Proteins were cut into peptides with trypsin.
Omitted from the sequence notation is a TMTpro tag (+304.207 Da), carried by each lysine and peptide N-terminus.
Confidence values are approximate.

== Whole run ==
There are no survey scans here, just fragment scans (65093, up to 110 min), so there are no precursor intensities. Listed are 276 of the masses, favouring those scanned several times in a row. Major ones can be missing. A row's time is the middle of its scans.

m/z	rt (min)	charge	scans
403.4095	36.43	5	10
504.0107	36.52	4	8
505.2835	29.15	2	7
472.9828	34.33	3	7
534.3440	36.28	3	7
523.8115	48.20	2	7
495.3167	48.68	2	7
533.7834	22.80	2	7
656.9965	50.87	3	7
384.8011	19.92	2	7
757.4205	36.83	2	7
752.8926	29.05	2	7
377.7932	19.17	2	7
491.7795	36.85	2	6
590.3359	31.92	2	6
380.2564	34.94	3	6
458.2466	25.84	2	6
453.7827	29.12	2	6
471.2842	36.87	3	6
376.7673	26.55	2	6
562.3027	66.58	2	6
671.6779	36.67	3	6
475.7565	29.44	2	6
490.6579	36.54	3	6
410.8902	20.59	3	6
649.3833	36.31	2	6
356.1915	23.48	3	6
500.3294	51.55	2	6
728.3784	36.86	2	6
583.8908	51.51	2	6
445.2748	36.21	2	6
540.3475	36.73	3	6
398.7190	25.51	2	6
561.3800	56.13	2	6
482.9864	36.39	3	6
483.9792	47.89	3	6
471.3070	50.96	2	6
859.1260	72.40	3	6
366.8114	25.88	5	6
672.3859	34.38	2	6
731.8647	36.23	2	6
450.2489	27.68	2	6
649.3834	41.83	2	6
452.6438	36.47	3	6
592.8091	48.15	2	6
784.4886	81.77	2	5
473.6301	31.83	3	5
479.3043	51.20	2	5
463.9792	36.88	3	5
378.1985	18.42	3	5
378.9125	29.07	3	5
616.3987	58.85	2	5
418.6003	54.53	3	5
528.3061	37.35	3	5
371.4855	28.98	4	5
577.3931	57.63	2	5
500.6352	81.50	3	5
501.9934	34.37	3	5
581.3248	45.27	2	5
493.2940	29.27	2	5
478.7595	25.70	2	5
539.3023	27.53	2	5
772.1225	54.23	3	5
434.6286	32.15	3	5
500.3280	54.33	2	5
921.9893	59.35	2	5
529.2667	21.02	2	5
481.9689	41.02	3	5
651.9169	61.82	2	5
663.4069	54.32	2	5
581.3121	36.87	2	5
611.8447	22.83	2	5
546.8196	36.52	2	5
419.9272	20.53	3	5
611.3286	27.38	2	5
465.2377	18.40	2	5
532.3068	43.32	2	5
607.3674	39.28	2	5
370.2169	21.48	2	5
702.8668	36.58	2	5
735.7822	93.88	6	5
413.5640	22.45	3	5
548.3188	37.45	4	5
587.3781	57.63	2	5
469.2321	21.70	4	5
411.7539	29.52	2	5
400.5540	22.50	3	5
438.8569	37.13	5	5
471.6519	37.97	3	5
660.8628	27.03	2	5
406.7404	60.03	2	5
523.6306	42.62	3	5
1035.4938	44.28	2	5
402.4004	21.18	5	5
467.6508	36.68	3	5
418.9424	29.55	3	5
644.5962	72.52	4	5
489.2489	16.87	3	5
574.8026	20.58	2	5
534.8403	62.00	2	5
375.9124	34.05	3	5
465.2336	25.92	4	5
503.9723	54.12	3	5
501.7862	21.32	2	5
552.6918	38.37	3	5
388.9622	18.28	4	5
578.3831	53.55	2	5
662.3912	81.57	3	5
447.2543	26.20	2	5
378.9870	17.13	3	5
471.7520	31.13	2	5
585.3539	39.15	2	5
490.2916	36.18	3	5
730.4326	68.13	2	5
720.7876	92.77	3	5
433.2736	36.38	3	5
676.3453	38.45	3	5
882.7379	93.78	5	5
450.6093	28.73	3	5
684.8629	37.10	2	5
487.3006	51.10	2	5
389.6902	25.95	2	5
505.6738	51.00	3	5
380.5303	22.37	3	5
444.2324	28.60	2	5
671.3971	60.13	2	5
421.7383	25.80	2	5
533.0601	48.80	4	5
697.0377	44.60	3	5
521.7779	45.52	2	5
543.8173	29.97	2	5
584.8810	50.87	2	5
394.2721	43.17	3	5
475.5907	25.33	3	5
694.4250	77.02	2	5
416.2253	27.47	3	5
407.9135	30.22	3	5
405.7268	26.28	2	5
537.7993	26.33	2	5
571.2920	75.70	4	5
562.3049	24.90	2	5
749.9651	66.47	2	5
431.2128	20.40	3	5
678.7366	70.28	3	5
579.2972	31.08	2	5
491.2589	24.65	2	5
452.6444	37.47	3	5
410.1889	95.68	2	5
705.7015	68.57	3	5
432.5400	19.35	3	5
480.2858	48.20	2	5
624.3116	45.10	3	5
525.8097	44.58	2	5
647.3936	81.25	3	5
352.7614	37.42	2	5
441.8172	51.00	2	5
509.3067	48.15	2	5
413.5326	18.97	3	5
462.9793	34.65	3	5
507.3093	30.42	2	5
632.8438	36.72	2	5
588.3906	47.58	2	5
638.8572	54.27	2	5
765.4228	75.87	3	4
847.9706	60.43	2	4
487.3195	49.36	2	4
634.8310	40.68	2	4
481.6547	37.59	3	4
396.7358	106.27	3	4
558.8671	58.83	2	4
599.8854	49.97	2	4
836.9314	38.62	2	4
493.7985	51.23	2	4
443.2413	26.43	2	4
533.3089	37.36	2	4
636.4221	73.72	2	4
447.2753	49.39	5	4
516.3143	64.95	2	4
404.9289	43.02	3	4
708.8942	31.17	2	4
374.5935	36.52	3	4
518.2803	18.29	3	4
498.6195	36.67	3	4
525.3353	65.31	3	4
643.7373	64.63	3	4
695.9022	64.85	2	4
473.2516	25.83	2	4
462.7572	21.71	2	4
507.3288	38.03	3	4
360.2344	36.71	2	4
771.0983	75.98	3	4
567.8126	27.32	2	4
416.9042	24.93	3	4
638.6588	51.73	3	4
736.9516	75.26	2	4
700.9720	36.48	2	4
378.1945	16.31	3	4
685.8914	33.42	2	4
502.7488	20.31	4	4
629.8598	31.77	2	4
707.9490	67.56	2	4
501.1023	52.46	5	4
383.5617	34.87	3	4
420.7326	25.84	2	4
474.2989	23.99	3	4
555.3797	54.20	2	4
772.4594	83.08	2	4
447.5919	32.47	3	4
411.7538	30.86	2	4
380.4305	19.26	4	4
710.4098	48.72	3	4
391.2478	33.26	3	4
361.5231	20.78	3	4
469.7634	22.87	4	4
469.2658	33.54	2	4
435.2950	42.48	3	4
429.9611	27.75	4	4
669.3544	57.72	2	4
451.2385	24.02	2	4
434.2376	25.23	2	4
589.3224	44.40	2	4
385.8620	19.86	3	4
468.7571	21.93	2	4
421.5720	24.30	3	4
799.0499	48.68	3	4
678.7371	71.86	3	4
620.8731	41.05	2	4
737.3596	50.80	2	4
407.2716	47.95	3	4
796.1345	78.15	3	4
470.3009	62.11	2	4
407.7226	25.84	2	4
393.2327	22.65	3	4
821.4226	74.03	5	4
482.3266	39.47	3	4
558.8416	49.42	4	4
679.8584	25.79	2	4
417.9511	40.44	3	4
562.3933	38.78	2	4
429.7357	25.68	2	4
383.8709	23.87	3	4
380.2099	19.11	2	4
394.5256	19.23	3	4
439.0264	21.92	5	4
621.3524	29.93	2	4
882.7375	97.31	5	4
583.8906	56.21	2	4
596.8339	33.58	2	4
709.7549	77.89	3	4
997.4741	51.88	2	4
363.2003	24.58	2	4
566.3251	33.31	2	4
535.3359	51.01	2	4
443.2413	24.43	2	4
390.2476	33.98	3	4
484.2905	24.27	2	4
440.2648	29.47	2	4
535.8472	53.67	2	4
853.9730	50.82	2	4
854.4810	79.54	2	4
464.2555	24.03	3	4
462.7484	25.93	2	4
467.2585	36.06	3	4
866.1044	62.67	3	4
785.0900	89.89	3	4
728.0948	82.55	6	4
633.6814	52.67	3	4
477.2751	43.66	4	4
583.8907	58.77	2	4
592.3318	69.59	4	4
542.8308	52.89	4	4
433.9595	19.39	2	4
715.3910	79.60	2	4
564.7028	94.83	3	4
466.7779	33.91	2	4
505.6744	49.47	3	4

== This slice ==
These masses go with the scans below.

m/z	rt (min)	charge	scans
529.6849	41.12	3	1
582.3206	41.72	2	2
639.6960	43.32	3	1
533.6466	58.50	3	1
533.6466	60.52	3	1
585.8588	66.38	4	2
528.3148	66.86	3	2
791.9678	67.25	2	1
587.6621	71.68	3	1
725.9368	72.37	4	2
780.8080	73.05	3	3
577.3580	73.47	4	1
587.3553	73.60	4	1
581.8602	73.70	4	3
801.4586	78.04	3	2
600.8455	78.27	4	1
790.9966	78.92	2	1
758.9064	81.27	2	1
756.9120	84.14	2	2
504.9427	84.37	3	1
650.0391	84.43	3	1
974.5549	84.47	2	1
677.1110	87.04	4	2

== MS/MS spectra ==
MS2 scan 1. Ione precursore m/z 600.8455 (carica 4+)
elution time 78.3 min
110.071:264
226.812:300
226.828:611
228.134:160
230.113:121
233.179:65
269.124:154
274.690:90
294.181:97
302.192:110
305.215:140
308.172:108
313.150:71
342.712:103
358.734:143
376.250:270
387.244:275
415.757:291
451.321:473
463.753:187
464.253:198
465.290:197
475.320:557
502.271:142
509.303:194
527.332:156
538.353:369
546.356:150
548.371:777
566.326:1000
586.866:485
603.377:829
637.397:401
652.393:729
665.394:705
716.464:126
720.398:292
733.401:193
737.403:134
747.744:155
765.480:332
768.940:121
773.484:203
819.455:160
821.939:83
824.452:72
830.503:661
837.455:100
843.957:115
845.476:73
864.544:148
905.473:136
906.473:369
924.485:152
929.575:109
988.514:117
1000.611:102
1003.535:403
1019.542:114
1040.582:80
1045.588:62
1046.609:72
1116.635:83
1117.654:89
Likeliest peptide: GFGVPTLIAVHPENDPK selected as M+1
Probability: 0.99
Peak annotations:
* 451.32 = y1
* 548.37 = y2
* 274.69 = y2^2
* 906.47 = y5
* 1003.54 = y6
* 502.27 = y6^2
* 768.94 = y11^2
* 819.46 = y12^2
* 509.30 = b2
* 566.33 = b3
* 665.39 = b4
* 845.48 = b6-H2O
* 637.40 = a4
* 308.17 = internal AVH
* 110.07 = H immonium
* 305.22 = whole tag

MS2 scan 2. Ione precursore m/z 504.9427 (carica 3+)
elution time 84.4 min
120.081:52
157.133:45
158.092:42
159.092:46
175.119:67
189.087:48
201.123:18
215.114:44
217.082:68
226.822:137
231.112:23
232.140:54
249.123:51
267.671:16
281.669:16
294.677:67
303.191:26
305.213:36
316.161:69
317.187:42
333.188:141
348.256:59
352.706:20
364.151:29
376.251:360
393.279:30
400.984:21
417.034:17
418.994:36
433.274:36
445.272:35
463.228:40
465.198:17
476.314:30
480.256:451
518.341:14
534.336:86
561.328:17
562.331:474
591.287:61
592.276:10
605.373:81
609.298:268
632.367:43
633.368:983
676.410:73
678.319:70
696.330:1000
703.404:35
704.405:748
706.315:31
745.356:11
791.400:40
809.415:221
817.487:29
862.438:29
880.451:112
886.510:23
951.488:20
Likeliest peptide: AWAALSEFTGR
Probability: 0.99
Peak annotations:
* 175.12 = y1
* 232.14 = y2
* 333.19 = y3
* 480.26 = y4
* 609.30 = y5
* 696.33 = y6
* 809.42 = y7
* 880.45 = y8
* 951.49 = y9
* 376.25 = b1
* 562.33 = b2
* 633.37 = b3
* 704.41 = b4
* 817.49 = b5
* 158.09 = y1-NH3
* 215.11 = y2-NH3
* 316.16 = y3-NH3
* 463.23 = y4-NH3
* 591.29 = y5-H2O
* 592.28 = y5-NH3
* 678.32 = y6-H2O
* 791.40 = y7-H2O
* 862.44 = y8-H2O
* 886.51 = b6-H2O
* 348.26 = a1
* 534.34 = a2
* 605.37 = a3
* 676.41 = a4
* 189.09 = internal SE-CO
* 201.12 = internal LS
* 217.08 = internal SE
* 231.11 = internal FT-H2O
* 249.12 = internal FT
* 364.15 = internal SEF
* 465.20 = internal SEFT
* 120.08 = F immonium
* 159.09 = W immonium
* 305.21 = whole tag

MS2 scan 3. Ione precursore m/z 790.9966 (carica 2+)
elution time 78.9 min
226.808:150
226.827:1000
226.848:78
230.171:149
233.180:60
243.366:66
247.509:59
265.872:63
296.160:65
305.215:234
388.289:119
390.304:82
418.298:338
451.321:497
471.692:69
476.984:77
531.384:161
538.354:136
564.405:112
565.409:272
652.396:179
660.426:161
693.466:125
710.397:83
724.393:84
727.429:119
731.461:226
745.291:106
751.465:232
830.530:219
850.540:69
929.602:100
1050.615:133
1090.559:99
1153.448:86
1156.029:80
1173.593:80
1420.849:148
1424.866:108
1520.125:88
Likeliest peptide: LIEAVVNSK
Probability: 0.99
Peak annotations:
* 451.32 = y1
* 538.35 = y2
* 652.40 = y3
* 751.47 = y4
* 850.54 = y5
* 1050.62 = y7
* 418.30 = b1
* 531.38 = b2
* 660.43 = b3
* 731.46 = b4
* 830.53 = b5
* 929.60 = b6
* 390.30 = a1
* 305.22 = whole tag

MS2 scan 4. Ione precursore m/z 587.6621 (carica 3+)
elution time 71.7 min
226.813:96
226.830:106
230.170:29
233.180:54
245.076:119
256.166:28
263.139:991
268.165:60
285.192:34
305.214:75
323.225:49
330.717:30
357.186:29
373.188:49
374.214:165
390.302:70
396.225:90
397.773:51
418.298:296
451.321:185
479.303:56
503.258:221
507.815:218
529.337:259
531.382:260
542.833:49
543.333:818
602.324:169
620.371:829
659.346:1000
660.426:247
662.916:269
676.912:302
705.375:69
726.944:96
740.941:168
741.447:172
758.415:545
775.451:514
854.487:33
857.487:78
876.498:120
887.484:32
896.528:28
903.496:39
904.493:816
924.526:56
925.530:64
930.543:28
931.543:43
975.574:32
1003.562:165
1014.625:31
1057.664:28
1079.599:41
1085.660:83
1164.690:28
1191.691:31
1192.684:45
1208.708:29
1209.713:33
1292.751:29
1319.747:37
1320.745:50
Likeliest peptide: ILEDEVVGVEAQR
Probability: 0.99
Peak annotations:
* 374.21 = y3
* 503.26 = y4
* 602.32 = y5
* 659.35 = y6
* 758.42 = y7
* 857.49 = y8
* 418.30 = b1
* 531.38 = b2
* 660.43 = b3
* 775.45 = b4
* 904.49 = b5
* 1003.56 = b6
* 357.19 = y3-NH3
* 390.30 = a1
* 876.50 = a5
* 245.08 = internal ED
* 256.17 = internal VVG
* 305.21 = whole tag

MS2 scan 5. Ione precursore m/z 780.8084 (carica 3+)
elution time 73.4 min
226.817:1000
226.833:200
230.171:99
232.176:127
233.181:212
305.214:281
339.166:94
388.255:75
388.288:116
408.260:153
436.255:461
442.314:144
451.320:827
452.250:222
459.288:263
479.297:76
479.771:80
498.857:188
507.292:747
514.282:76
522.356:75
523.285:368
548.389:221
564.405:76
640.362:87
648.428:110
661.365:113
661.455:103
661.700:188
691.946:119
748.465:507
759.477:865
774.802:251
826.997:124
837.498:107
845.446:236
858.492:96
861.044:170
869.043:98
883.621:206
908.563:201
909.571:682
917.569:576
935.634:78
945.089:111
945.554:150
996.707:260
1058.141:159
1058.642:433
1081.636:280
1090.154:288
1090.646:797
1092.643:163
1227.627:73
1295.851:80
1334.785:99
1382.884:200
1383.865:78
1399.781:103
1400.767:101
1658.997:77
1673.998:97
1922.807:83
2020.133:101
Likeliest peptide: M(+15.99)APPQISAEVLKK
Probability: 0.99
Peak annotations:
* 451.32 = y1
* 883.62 = y2
* 442.31 = y2^2
* 996.71 = y3
* 498.86 = y3^2
* 548.39 = y4^2
* 1295.85 = y6
* 648.43 = y6^2
* 1382.88 = y7
* 691.95 = y7^2
* 861.04 = y10^2
* 909.57 = y11^2
* 945.09 = y12^2
* 452.25 = b1
* 523.29 = b2
* 845.45 = b5
* 945.55 = b12^2
* 459.29 = b2-CH4SO
* 1227.63 = b9-H2O
* 759.48 = precursor-CH4SO^3
* 774.80 = precursor-H2O^3
* 436.26 = internal PPQI
* 305.21 = whole tag

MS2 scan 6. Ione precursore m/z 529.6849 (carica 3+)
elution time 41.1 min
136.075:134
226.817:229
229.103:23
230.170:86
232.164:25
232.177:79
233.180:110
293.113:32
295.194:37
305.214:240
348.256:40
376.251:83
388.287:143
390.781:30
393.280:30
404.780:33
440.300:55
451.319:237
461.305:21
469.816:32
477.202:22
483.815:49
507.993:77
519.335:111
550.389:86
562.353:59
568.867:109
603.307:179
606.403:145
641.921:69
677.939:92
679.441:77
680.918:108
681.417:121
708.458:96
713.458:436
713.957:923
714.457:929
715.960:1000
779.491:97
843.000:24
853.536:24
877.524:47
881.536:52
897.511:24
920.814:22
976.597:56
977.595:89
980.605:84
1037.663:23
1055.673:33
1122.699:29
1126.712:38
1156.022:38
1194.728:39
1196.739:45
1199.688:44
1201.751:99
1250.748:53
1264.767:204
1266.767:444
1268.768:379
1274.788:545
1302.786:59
Likeliest peptide: AKASAVK
Probability: 0.90
Peak annotations:
* 451.32 = y1
* 550.39 = y2
* 708.46 = y4
* 779.49 = y5
* 606.40 = y6^2
* 376.25 = b1
* 404.78 = b2^2
* 440.30 = b3^2
* 483.82 = b4^2
* 1037.66 = b5
* 519.34 = b5^2
* 568.87 = b6^2
* 348.26 = a1
* 305.21 = whole tag

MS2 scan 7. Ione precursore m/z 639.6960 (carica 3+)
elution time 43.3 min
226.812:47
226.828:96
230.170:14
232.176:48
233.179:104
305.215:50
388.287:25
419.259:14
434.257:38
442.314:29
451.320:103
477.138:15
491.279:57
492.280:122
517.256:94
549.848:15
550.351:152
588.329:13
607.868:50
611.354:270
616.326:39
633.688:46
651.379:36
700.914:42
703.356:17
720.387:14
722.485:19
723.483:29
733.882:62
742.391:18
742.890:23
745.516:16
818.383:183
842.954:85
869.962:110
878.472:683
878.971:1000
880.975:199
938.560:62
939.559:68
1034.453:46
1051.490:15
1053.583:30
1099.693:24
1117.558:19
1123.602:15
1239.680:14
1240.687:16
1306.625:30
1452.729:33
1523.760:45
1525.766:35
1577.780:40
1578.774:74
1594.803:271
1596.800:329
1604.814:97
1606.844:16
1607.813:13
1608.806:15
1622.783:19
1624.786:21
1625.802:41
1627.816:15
Likeliest peptide: N(-17.03)DVSDSEKK
Probability: 0.60
Peak annotations:
* 451.32 = y1
* 442.31 = y2^2
* 1099.69 = y4
* 550.35 = y4^2
* 607.87 = y5^2
* 651.38 = y6^2
* 700.91 = y7^2
* 517.26 = b2
* 616.33 = b3
* 703.36 = b4
* 818.38 = b5
* 1034.45 = b7
* 733.88 = b8^2
* 588.33 = a3
* 633.69 = precursor-H2O^3
* 305.22 = whole tag

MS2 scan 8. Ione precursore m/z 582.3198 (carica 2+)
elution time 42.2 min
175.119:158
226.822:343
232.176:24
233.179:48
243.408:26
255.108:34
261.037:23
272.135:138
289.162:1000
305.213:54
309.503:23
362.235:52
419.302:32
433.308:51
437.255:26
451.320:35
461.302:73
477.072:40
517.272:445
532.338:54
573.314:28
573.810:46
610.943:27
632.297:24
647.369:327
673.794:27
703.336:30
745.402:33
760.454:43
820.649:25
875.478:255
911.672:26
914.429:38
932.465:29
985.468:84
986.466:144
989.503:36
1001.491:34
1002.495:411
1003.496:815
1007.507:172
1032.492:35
Likeliest peptide: GVADLDNR
Probability: 0.99
Peak annotations:
* 175.12 = y1
* 289.16 = y2
* 517.27 = y4
* 632.30 = y5
* 703.34 = y6
* 362.24 = b1
* 461.30 = b2
* 532.34 = b3
* 647.37 = b4
* 760.45 = b5
* 875.48 = b6
* 272.14 = y2-NH3
* 433.31 = a2
* 573.31 = precursor-H2O^2
* 573.81 = precursor-NH3^2
* 305.21 = whole tag

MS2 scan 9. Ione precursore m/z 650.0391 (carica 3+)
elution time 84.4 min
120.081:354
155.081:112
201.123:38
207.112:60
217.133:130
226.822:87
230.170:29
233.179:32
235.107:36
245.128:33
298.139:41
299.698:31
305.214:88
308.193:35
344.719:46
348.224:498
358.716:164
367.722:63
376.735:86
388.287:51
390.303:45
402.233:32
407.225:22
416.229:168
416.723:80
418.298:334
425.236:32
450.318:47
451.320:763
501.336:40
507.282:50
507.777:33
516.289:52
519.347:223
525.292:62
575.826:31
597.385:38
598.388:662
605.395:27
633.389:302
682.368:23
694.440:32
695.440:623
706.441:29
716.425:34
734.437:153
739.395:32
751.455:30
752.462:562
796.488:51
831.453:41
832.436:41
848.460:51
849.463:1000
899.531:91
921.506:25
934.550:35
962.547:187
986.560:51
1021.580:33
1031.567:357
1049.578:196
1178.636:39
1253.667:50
Likeliest peptide: LTNTDLSFGPFK
Probability: 0.99
Peak annotations:
* 451.32 = y1
* 598.39 = y2
* 299.70 = y2^2
* 695.44 = y3
* 348.22 = y3^2
* 752.46 = y4
* 376.74 = y4^2
* 899.53 = y5
* 986.56 = y6
* 418.30 = b1
* 519.35 = b2
* 633.39 = b3
* 734.44 = b4
* 849.46 = b5
* 962.55 = b6
* 1049.58 = b7
* 1253.67 = b9
* 501.34 = b2-H2O
* 716.43 = b4-H2O
* 831.45 = b5-H2O
* 832.44 = b5-NH3
* 1031.57 = b7-H2O
* 1178.64 = b8-H2O
* 390.30 = a1
* 605.40 = a3
* 706.44 = a4
* 934.55 = a6
* 1021.58 = a7
* 155.08 = internal GP
* 201.12 = internal LS
* 207.11 = internal SF-CO
* 217.13 = internal PF-CO
* 235.11 = internal SF
* 245.13 = internal PF
* 120.08 = F immonium
* 305.21 = whole tag

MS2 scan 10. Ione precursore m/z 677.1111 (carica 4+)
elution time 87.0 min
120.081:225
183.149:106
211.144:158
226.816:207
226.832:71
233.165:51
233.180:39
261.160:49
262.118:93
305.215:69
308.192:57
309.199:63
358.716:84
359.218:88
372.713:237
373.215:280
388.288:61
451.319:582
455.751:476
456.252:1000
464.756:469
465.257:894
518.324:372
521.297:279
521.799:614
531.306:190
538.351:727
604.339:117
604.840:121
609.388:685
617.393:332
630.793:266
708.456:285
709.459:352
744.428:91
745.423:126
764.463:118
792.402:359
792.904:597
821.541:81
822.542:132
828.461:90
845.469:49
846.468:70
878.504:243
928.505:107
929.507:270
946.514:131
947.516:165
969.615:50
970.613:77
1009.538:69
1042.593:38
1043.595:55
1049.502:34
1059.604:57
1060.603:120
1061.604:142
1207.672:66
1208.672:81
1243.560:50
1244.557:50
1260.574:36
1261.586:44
Likeliest peptide: QLAFNMLPLLPDSEGSVREER
Probability: 0.90
Peak annotations:
* 1260.57 = y11
* 630.79 = y11^2
* 792.40 = y14^2
* 617.39 = b3
* 764.46 = b4
* 878.50 = b5
* 1009.54 = b6
* 1243.56 = y11-NH3
* 120.08 = F immonium
* 305.22 = whole tag
* 792.90 = y14^2 iso1
* 1244.56 = y11-NH3 iso1
* 1261.59 = y11 iso1
Looks chimeric with: VNPETTLFLVASK (3+), giving y1 451.32, b2 518.32, y2 538.35, y3 609.39, y4 708.46, y5 821.54, b5 845.47, b6 946.51, b7 1059.60

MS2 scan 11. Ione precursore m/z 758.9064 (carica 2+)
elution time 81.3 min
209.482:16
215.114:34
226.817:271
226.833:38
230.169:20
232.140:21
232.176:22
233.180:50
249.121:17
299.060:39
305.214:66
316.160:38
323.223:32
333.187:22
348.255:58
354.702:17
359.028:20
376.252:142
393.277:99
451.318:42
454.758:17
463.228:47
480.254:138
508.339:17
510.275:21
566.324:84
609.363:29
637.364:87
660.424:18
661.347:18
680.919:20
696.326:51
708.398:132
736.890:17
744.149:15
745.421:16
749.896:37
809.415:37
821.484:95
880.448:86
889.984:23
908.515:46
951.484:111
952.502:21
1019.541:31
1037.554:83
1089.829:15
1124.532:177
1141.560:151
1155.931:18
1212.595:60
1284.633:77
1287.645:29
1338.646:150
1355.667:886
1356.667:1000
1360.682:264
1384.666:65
Relative to scan 2, the neutral mass is about 3.99 Da heavier. The peaks in common include scan 2's b1, y2, y3, y4, y6, y7, y8 and y9. Shifted by that mass: scan 2's b2 to 566.32, b3 to 637.36, b4 to 708.40, b5 to 821.48.
Likeliest peptide: AW(+3.99)AALSEFTGR
Probability: 0.90
Peak annotations:
* 232.14 = y2
* 333.19 = y3
* 480.25 = y4
* 696.33 = y6
* 809.42 = y7
* 880.45 = y8
* 951.48 = y9
* 1141.56 = y10
* 376.25 = b1
* 566.32 = b2
* 637.36 = b3
* 708.40 = b4
* 821.48 = b5
* 908.52 = b6
* 1037.55 = b7
* 215.11 = y2-NH3
* 316.16 = y3-NH3
* 463.23 = y4-NH3
* 1124.53 = y10-NH3
* 1019.54 = b7-H2O
* 348.26 = a1
* 609.36 = a3
* 749.90 = precursor-H2O^2
* 305.21 = whole tag

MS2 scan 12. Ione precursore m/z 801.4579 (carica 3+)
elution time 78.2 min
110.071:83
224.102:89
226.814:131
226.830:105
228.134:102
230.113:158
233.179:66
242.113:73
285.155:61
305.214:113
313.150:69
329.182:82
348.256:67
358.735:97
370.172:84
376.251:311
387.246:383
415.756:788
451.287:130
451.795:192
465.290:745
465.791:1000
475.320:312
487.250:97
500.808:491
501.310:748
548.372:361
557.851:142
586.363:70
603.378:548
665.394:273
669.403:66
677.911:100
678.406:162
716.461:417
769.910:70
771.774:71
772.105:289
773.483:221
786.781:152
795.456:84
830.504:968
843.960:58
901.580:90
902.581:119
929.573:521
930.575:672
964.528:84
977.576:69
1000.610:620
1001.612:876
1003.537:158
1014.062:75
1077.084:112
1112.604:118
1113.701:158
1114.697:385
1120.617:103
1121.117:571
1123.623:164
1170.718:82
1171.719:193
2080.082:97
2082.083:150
Likeliest peptide: GFGVPTLIAVHPENDPK selected as M+3
Probability: 0.35
Peak annotations:
* 548.37 = y2
* 1003.54 = y6
* 665.39 = b4
* 110.07 = H immonium
* 305.21 = whole tag

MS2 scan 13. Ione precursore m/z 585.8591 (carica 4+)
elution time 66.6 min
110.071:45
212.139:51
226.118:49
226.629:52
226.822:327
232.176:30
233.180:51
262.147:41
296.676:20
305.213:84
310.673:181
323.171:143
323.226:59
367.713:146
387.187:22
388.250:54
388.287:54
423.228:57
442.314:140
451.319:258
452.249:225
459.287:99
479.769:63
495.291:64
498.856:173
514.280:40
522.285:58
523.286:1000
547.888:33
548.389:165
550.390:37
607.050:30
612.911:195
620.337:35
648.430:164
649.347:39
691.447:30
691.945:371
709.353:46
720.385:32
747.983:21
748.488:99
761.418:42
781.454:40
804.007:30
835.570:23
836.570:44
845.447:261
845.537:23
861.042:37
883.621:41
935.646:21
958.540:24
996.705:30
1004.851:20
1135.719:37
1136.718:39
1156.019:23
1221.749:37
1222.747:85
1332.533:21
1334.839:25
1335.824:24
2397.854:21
The same neutral mass as scan 5, at another charge, but 7 min earlier. Recurring here: scan 5's y2, y2^2, y3, y3^2, y4^2, y6^2, y7^2 and y10^2.
Likeliest peptide: M(+15.99)APPQISAEVLKK
Probability: 0.99
Peak annotations:
* 451.32 = y1
* 883.62 = y2
* 442.31 = y2^2
* 996.71 = y3
* 498.86 = y3^2
* 548.39 = y4^2
* 612.91 = y5^2
* 648.43 = y6^2
* 691.95 = y7^2
* 748.49 = y8^2
* 861.04 = y10^2
* 452.25 = b1
* 523.29 = b2
* 620.34 = b3
* 845.45 = b5
* 958.54 = b6
* 804.01 = y9-NH3^2
* 459.29 = b2-CH4SO
* 781.45 = b5-CH4SO
* 495.29 = a2
* 226.12 = internal PQ
* 323.17 = internal PPQ
* 387.19 = internal SAEV
* 305.21 = whole tag

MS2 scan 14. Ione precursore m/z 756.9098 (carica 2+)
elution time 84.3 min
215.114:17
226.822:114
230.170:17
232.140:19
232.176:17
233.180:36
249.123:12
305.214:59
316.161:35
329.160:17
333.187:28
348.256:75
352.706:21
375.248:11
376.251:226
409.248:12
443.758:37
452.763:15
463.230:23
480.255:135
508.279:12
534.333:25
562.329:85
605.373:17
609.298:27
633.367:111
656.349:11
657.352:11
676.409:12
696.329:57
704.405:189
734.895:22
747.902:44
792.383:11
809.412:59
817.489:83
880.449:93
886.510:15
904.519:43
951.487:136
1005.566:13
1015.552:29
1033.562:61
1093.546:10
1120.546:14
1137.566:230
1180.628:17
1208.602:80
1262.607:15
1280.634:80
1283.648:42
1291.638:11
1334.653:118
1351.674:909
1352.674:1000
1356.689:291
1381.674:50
The same neutral mass as scan 2, in a different charge state and at about the same time. The peaks in common include that scan's y2, y3, y4, y5, y6, y7, y8 and y9.
Likeliest peptide: AWAALSEFTGR
Probability: 0.99
Peak annotations:
* 232.14 = y2
* 333.19 = y3
* 480.26 = y4
* 609.30 = y5
* 696.33 = y6
* 809.41 = y7
* 880.45 = y8
* 951.49 = y9
* 1137.57 = y10
* 376.25 = b1
* 562.33 = b2
* 633.37 = b3
* 704.41 = b4
* 817.49 = b5
* 904.52 = b6
* 1033.56 = b7
* 1180.63 = b8
* 215.11 = y2-NH3
* 316.16 = y3-NH3
* 463.23 = y4-NH3
* 792.38 = y7-NH3
* 1120.55 = y10-NH3
* 886.51 = b6-H2O
* 1015.55 = b7-H2O
* 348.26 = a1
* 534.33 = a2
* 605.37 = a3
* 676.41 = a4
* 1005.57 = a7
* 747.90 = precursor-H2O^2
* 329.16 = internal WAA
* 305.21 = whole tag

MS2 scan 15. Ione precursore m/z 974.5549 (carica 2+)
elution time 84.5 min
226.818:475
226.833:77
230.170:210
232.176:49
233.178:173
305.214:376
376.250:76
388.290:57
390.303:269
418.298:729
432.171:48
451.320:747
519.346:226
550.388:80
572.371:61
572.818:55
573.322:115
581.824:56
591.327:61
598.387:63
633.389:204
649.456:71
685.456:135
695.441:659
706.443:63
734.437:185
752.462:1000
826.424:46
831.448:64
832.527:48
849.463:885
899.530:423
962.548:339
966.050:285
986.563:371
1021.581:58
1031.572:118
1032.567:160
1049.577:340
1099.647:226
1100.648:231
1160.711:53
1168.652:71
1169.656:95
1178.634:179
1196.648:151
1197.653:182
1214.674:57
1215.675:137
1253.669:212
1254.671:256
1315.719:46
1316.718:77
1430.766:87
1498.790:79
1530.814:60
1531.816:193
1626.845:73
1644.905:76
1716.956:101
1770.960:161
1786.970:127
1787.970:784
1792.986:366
Same neutral mass as scan 9, at another charge and at about the same time. The peaks in common include scan 9's b7, b9, y1, y2, y3, y4, y5 and y6.
Likeliest peptide: LTNTDLSFGPFK
Probability: 0.99
Peak annotations:
* 451.32 = y1
* 598.39 = y2
* 695.44 = y3
* 752.46 = y4
* 899.53 = y5
* 986.56 = y6
* 1099.65 = y7
* 1214.67 = y8
* 1315.72 = y9
* 1530.81 = y11
* 418.30 = b1
* 519.35 = b2
* 633.39 = b3
* 734.44 = b4
* 849.46 = b5
* 962.55 = b6
* 1049.58 = b7
* 1196.65 = b8
* 1253.67 = b9
* 1197.65 = y8-NH3
* 831.45 = b5-H2O
* 1031.57 = b7-H2O
* 1178.63 = b8-H2O
* 390.30 = a1
* 706.44 = a4
* 1021.58 = a7
* 1168.65 = a8
* 966.05 = precursor-NH3^2
* 432.17 = internal TNTD
* 305.21 = whole tag
* 1100.65 = y7 iso1
* 1169.66 = a8 iso1
* 1254.67 = b9 iso1

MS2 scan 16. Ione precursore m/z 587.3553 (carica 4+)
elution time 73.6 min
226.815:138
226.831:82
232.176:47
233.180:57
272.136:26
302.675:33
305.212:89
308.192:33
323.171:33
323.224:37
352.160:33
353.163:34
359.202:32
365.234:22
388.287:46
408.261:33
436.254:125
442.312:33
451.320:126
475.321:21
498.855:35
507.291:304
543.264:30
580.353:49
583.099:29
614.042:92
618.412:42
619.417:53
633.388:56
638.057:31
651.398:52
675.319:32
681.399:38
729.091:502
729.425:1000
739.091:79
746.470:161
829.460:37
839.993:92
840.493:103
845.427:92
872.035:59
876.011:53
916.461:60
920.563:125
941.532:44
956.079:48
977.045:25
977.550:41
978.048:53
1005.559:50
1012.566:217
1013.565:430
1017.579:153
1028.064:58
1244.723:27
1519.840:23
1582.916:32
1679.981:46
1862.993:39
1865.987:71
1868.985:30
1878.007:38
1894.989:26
Compared with scan 13, this peptide measures about 5.98 Da heavier. The peaks in common include that scan's y1, y2^2 and y3^2.
Likeliest peptide: MAPPQISAEVLKK with a sodium ion in place of a proton (+21.982 Da) (unlocalised)
Probability: 0.90
Peak annotations:
* 451.32 = y1
* 442.31 = y2^2
* 498.86 = y3^2
* 872.04 = y10^2
* 920.56 = y11^2
* 614.04 = y11^3
* 956.08 = y12^2
* 436.25 = b1
* 507.29 = b2
* 829.46 = b5
* 408.26 = a1
* 583.10 = precursor-NH3^4
* 323.17 = internal PPQ
* 305.21 = whole tag

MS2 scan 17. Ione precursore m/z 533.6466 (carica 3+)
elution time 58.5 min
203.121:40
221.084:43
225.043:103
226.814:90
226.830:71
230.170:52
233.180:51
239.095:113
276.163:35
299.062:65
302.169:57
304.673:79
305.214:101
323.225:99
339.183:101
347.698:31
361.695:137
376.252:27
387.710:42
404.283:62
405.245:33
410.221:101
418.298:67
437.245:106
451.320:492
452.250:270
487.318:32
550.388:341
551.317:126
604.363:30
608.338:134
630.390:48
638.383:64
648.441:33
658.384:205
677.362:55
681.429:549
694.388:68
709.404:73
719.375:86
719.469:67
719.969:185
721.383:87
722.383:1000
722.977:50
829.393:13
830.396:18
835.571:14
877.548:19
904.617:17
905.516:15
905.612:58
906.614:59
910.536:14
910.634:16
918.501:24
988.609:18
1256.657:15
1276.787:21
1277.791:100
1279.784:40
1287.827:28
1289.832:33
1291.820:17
Likeliest peptide: M(+15.99)VGNPVMVK
Probability: 0.99
Peak annotations:
* 451.32 = y1
* 550.39 = y2
* 681.43 = y3
* 877.55 = y5
* 452.25 = b1
* 551.32 = b2
* 608.34 = b3
* 722.38 = b4
* 918.50 = b6
* 487.32 = b2-CH4SO
* 658.38 = b4-CH4SO
* 694.39 = a4
* 305.21 = whole tag

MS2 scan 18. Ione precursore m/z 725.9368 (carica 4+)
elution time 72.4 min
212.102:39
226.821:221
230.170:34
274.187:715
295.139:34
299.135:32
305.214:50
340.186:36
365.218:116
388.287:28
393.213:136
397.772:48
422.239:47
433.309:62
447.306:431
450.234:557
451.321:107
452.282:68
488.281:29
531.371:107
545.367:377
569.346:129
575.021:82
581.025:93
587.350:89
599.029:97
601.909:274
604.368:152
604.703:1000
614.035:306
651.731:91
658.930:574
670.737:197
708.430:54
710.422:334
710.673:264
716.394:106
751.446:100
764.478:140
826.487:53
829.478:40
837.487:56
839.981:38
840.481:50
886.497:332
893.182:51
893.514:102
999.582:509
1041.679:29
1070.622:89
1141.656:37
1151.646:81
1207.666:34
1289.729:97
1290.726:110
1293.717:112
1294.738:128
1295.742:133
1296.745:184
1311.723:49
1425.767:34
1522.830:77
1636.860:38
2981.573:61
Likeliest peptide: unidentified

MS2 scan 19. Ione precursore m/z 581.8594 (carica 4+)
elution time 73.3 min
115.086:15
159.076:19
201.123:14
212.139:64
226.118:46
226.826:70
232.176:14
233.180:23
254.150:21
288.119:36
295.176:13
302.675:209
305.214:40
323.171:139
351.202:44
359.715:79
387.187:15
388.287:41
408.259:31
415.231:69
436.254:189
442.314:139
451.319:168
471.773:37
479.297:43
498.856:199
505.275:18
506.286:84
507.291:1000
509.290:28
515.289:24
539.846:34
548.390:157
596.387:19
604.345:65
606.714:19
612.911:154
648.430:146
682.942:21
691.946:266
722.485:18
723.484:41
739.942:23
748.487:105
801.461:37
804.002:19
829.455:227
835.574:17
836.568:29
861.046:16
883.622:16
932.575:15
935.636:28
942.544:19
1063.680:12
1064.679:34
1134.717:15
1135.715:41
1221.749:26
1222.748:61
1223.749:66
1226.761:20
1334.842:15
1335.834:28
Relative to scan 5, the neutral mass is about 15.99 Da lighter. The peaks in common include that scan's y1, y2, y2^2, y3^2, y4^2, y6^2, y7^2 and y10^2. Moved by the same mass: that scan's b1 to 436.25, b2 to 507.29, b5 to 829.46.
Likeliest peptide: MAPPQISAEVLKK
Probability: 0.99
Peak annotations:
* 451.32 = y1
* 883.62 = y2
* 442.31 = y2^2
* 498.86 = y3^2
* 548.39 = y4^2
* 612.91 = y5^2
* 648.43 = y6^2
* 691.95 = y7^2
* 748.49 = y8^2
* 861.05 = y10^2
* 606.71 = y11^3
* 436.25 = b1
* 507.29 = b2
* 604.35 = b3
* 829.46 = b5
* 942.54 = b6
* 682.94 = y7-H2O^2
* 804.00 = y9-NH3^2
* 408.26 = a1
* 479.30 = a2
* 801.46 = a5
* 159.08 = internal SA
* 201.12 = internal IS
* 226.12 = internal PQ
* 288.12 = internal SAE
* 323.17 = internal PPQ
* 387.19 = internal SAEV
* 305.21 = whole tag

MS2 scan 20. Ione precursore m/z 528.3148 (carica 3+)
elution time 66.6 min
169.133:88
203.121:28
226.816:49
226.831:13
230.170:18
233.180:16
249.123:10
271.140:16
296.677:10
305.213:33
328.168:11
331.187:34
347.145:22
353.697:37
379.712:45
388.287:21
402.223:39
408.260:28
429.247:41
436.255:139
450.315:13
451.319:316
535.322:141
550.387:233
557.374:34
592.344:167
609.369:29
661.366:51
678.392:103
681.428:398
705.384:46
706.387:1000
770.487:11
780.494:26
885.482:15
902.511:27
Against scan 17, the neutral mass is about 16.00 Da lighter. The peaks in common include that scan's y1, y2 and y3. Moved by the same mass: scan 17's b1 to 436.26, b2 to 535.32, b3 to 592.34, b4 to 706.39, b6 to 902.51.
Likeliest peptide: MVGNPVMVK
Probability: 0.99
Peak annotations:
* 451.32 = y1
* 550.39 = y2
* 681.43 = y3
* 780.49 = y4
* 436.26 = b1
* 535.32 = b2
* 592.34 = b3
* 706.39 = b4
* 902.51 = b6
* 885.48 = b6-NH3
* 408.26 = a1
* 678.39 = a4
* 271.14 = internal VGN
* 328.17 = internal PVM
* 305.21 = whole tag

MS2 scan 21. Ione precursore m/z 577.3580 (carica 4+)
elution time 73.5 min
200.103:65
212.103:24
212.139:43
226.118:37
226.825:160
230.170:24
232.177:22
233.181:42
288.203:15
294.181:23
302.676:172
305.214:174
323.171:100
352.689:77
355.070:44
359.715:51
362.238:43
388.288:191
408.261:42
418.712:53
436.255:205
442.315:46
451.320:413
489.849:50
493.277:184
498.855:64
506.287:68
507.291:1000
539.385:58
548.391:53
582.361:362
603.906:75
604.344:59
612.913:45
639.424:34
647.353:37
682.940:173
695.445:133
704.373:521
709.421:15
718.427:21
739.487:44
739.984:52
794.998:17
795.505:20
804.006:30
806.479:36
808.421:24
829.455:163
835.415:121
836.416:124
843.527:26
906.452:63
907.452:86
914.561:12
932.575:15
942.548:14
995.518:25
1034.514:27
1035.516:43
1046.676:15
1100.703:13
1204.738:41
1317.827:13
Against scan 19, the neutral mass is about 18.01 Da lighter. Recurring here: that scan's b2, b3, b5, b6, y1, y2^2, y3^2 and y4^2. Moved by the same mass, divided by the ion's charge: that scan's y5^2 to 603.91, y6^2 to 639.42, y7^2 to 682.94, y8^2 to 739.49.
Likeliest peptide: MAPPQISAE(-18.01)VLKK
Probability: 0.50
Competing matches: MAPPQIS(-18.01)AEVLKK (confidence 0.35)
Peak annotations (first sequence):
* 451.32 = y1
* 442.32 = y2^2
* 498.86 = y3^2
* 548.39 = y4^2
* 603.91 = y5^2
* 639.42 = y6^2
* 682.94 = y7^2
* 739.49 = y8^2
* 436.26 = b1
* 507.29 = b2
* 604.34 = b3
* 829.46 = b5
* 942.55 = b6
* 795.00 = y9-NH3^2
* 843.53 = y10-NH3^2
* 408.26 = a1
* 226.12 = internal PQ
* 323.17 = internal PPQ
* 305.21 = whole tag
* 739.98 = y8^2 iso1
* 795.51 = y9-NH3^2 iso1

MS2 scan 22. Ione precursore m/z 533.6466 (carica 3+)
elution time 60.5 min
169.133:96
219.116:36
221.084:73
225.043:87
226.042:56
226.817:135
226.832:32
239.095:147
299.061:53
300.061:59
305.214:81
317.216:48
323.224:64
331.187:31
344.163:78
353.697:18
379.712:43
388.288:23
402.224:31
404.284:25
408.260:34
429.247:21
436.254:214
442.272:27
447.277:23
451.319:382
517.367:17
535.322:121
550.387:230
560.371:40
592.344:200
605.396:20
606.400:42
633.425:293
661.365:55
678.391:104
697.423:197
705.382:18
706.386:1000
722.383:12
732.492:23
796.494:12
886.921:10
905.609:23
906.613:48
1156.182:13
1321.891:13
Relative to scan 20, this peptide measures about 16.00 Da heavier. Recurring here: scan 20's b1, b2, b3, b4, y1 and y2. Shifted by that mass: scan 20's y3 to 697.42, y4 to 796.49.
Likeliest peptide: MVGNPVM(+15.99)VK
Probability: 0.99
Peak annotations:
* 451.32 = y1
* 550.39 = y2
* 697.42 = y3
* 796.49 = y4
* 447.28 = y5^2
* 436.25 = b1
* 535.32 = b2
* 592.34 = b3
* 706.39 = b4
* 633.43 = y3-CH4SO
* 732.49 = y4-CH4SO
* 408.26 = a1
* 678.39 = a4
* 344.16 = internal PVM(+15.99)
* 305.21 = whole tag

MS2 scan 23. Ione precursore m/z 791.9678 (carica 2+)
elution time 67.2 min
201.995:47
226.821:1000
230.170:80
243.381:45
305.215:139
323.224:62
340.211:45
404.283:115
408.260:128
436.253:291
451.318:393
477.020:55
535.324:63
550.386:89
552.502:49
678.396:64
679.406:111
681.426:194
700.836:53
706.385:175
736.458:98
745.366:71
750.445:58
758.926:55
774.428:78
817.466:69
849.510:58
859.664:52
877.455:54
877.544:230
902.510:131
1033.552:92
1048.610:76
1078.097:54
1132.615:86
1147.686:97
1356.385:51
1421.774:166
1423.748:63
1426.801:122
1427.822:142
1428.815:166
The same neutral mass as scan 20, at another charge. The peaks in common include that scan's b1, b2, b4, b6, y1, y2 and y3.
Likeliest peptide: MVGNPVMVK
Probability: 0.99
Peak annotations:
* 451.32 = y1
* 550.39 = y2
* 681.43 = y3
* 877.54 = y5
* 1048.61 = y7
* 1147.69 = y8
* 436.25 = b1
* 535.32 = b2
* 706.39 = b4
* 902.51 = b6
* 1033.55 = b7
* 1132.62 = b8
* 408.26 = a1
* 305.22 = whole tag

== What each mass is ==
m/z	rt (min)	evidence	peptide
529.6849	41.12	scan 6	AKASAVK
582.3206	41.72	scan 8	GVADLDNR
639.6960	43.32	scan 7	N(-17.03)DVSDSEKK (uncertain)
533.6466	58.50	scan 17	M(+15.99)VGNPVMVK
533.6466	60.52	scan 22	MVGNPVM(+15.99)VK
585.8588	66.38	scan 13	M(+15.99)APPQISAEVLKK
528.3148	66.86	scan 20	MVGNPVMVK
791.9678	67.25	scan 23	MVGNPVMVK
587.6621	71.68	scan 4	ILEDEVVGVEAQR
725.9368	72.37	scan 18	unassigned
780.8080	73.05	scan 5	M(+15.99)APPQISAEVLKK
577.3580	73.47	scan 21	MAPPQISAE(-18.01)VLKK (site uncertain)
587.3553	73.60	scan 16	MAPPQISAEVLKK with a sodium ion in place of a proton (+21.982 Da); the site is not settled
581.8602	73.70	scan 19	MAPPQISAEVLKK
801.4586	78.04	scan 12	GFGVPTLIAVHPENDPK selected as M+3 (only a guess)
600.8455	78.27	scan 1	GFGVPTLIAVHPENDPK selected as M+1
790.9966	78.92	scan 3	LIEAVVNSK
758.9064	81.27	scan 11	AW(+3.99)AALSEFTGR
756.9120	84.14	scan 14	AWAALSEFTGR
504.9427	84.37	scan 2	AWAALSEFTGR
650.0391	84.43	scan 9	LTNTDLSFGPFK
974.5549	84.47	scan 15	LTNTDLSFGPFK
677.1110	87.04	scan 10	QLAFNMLPLLPDSEGSVREER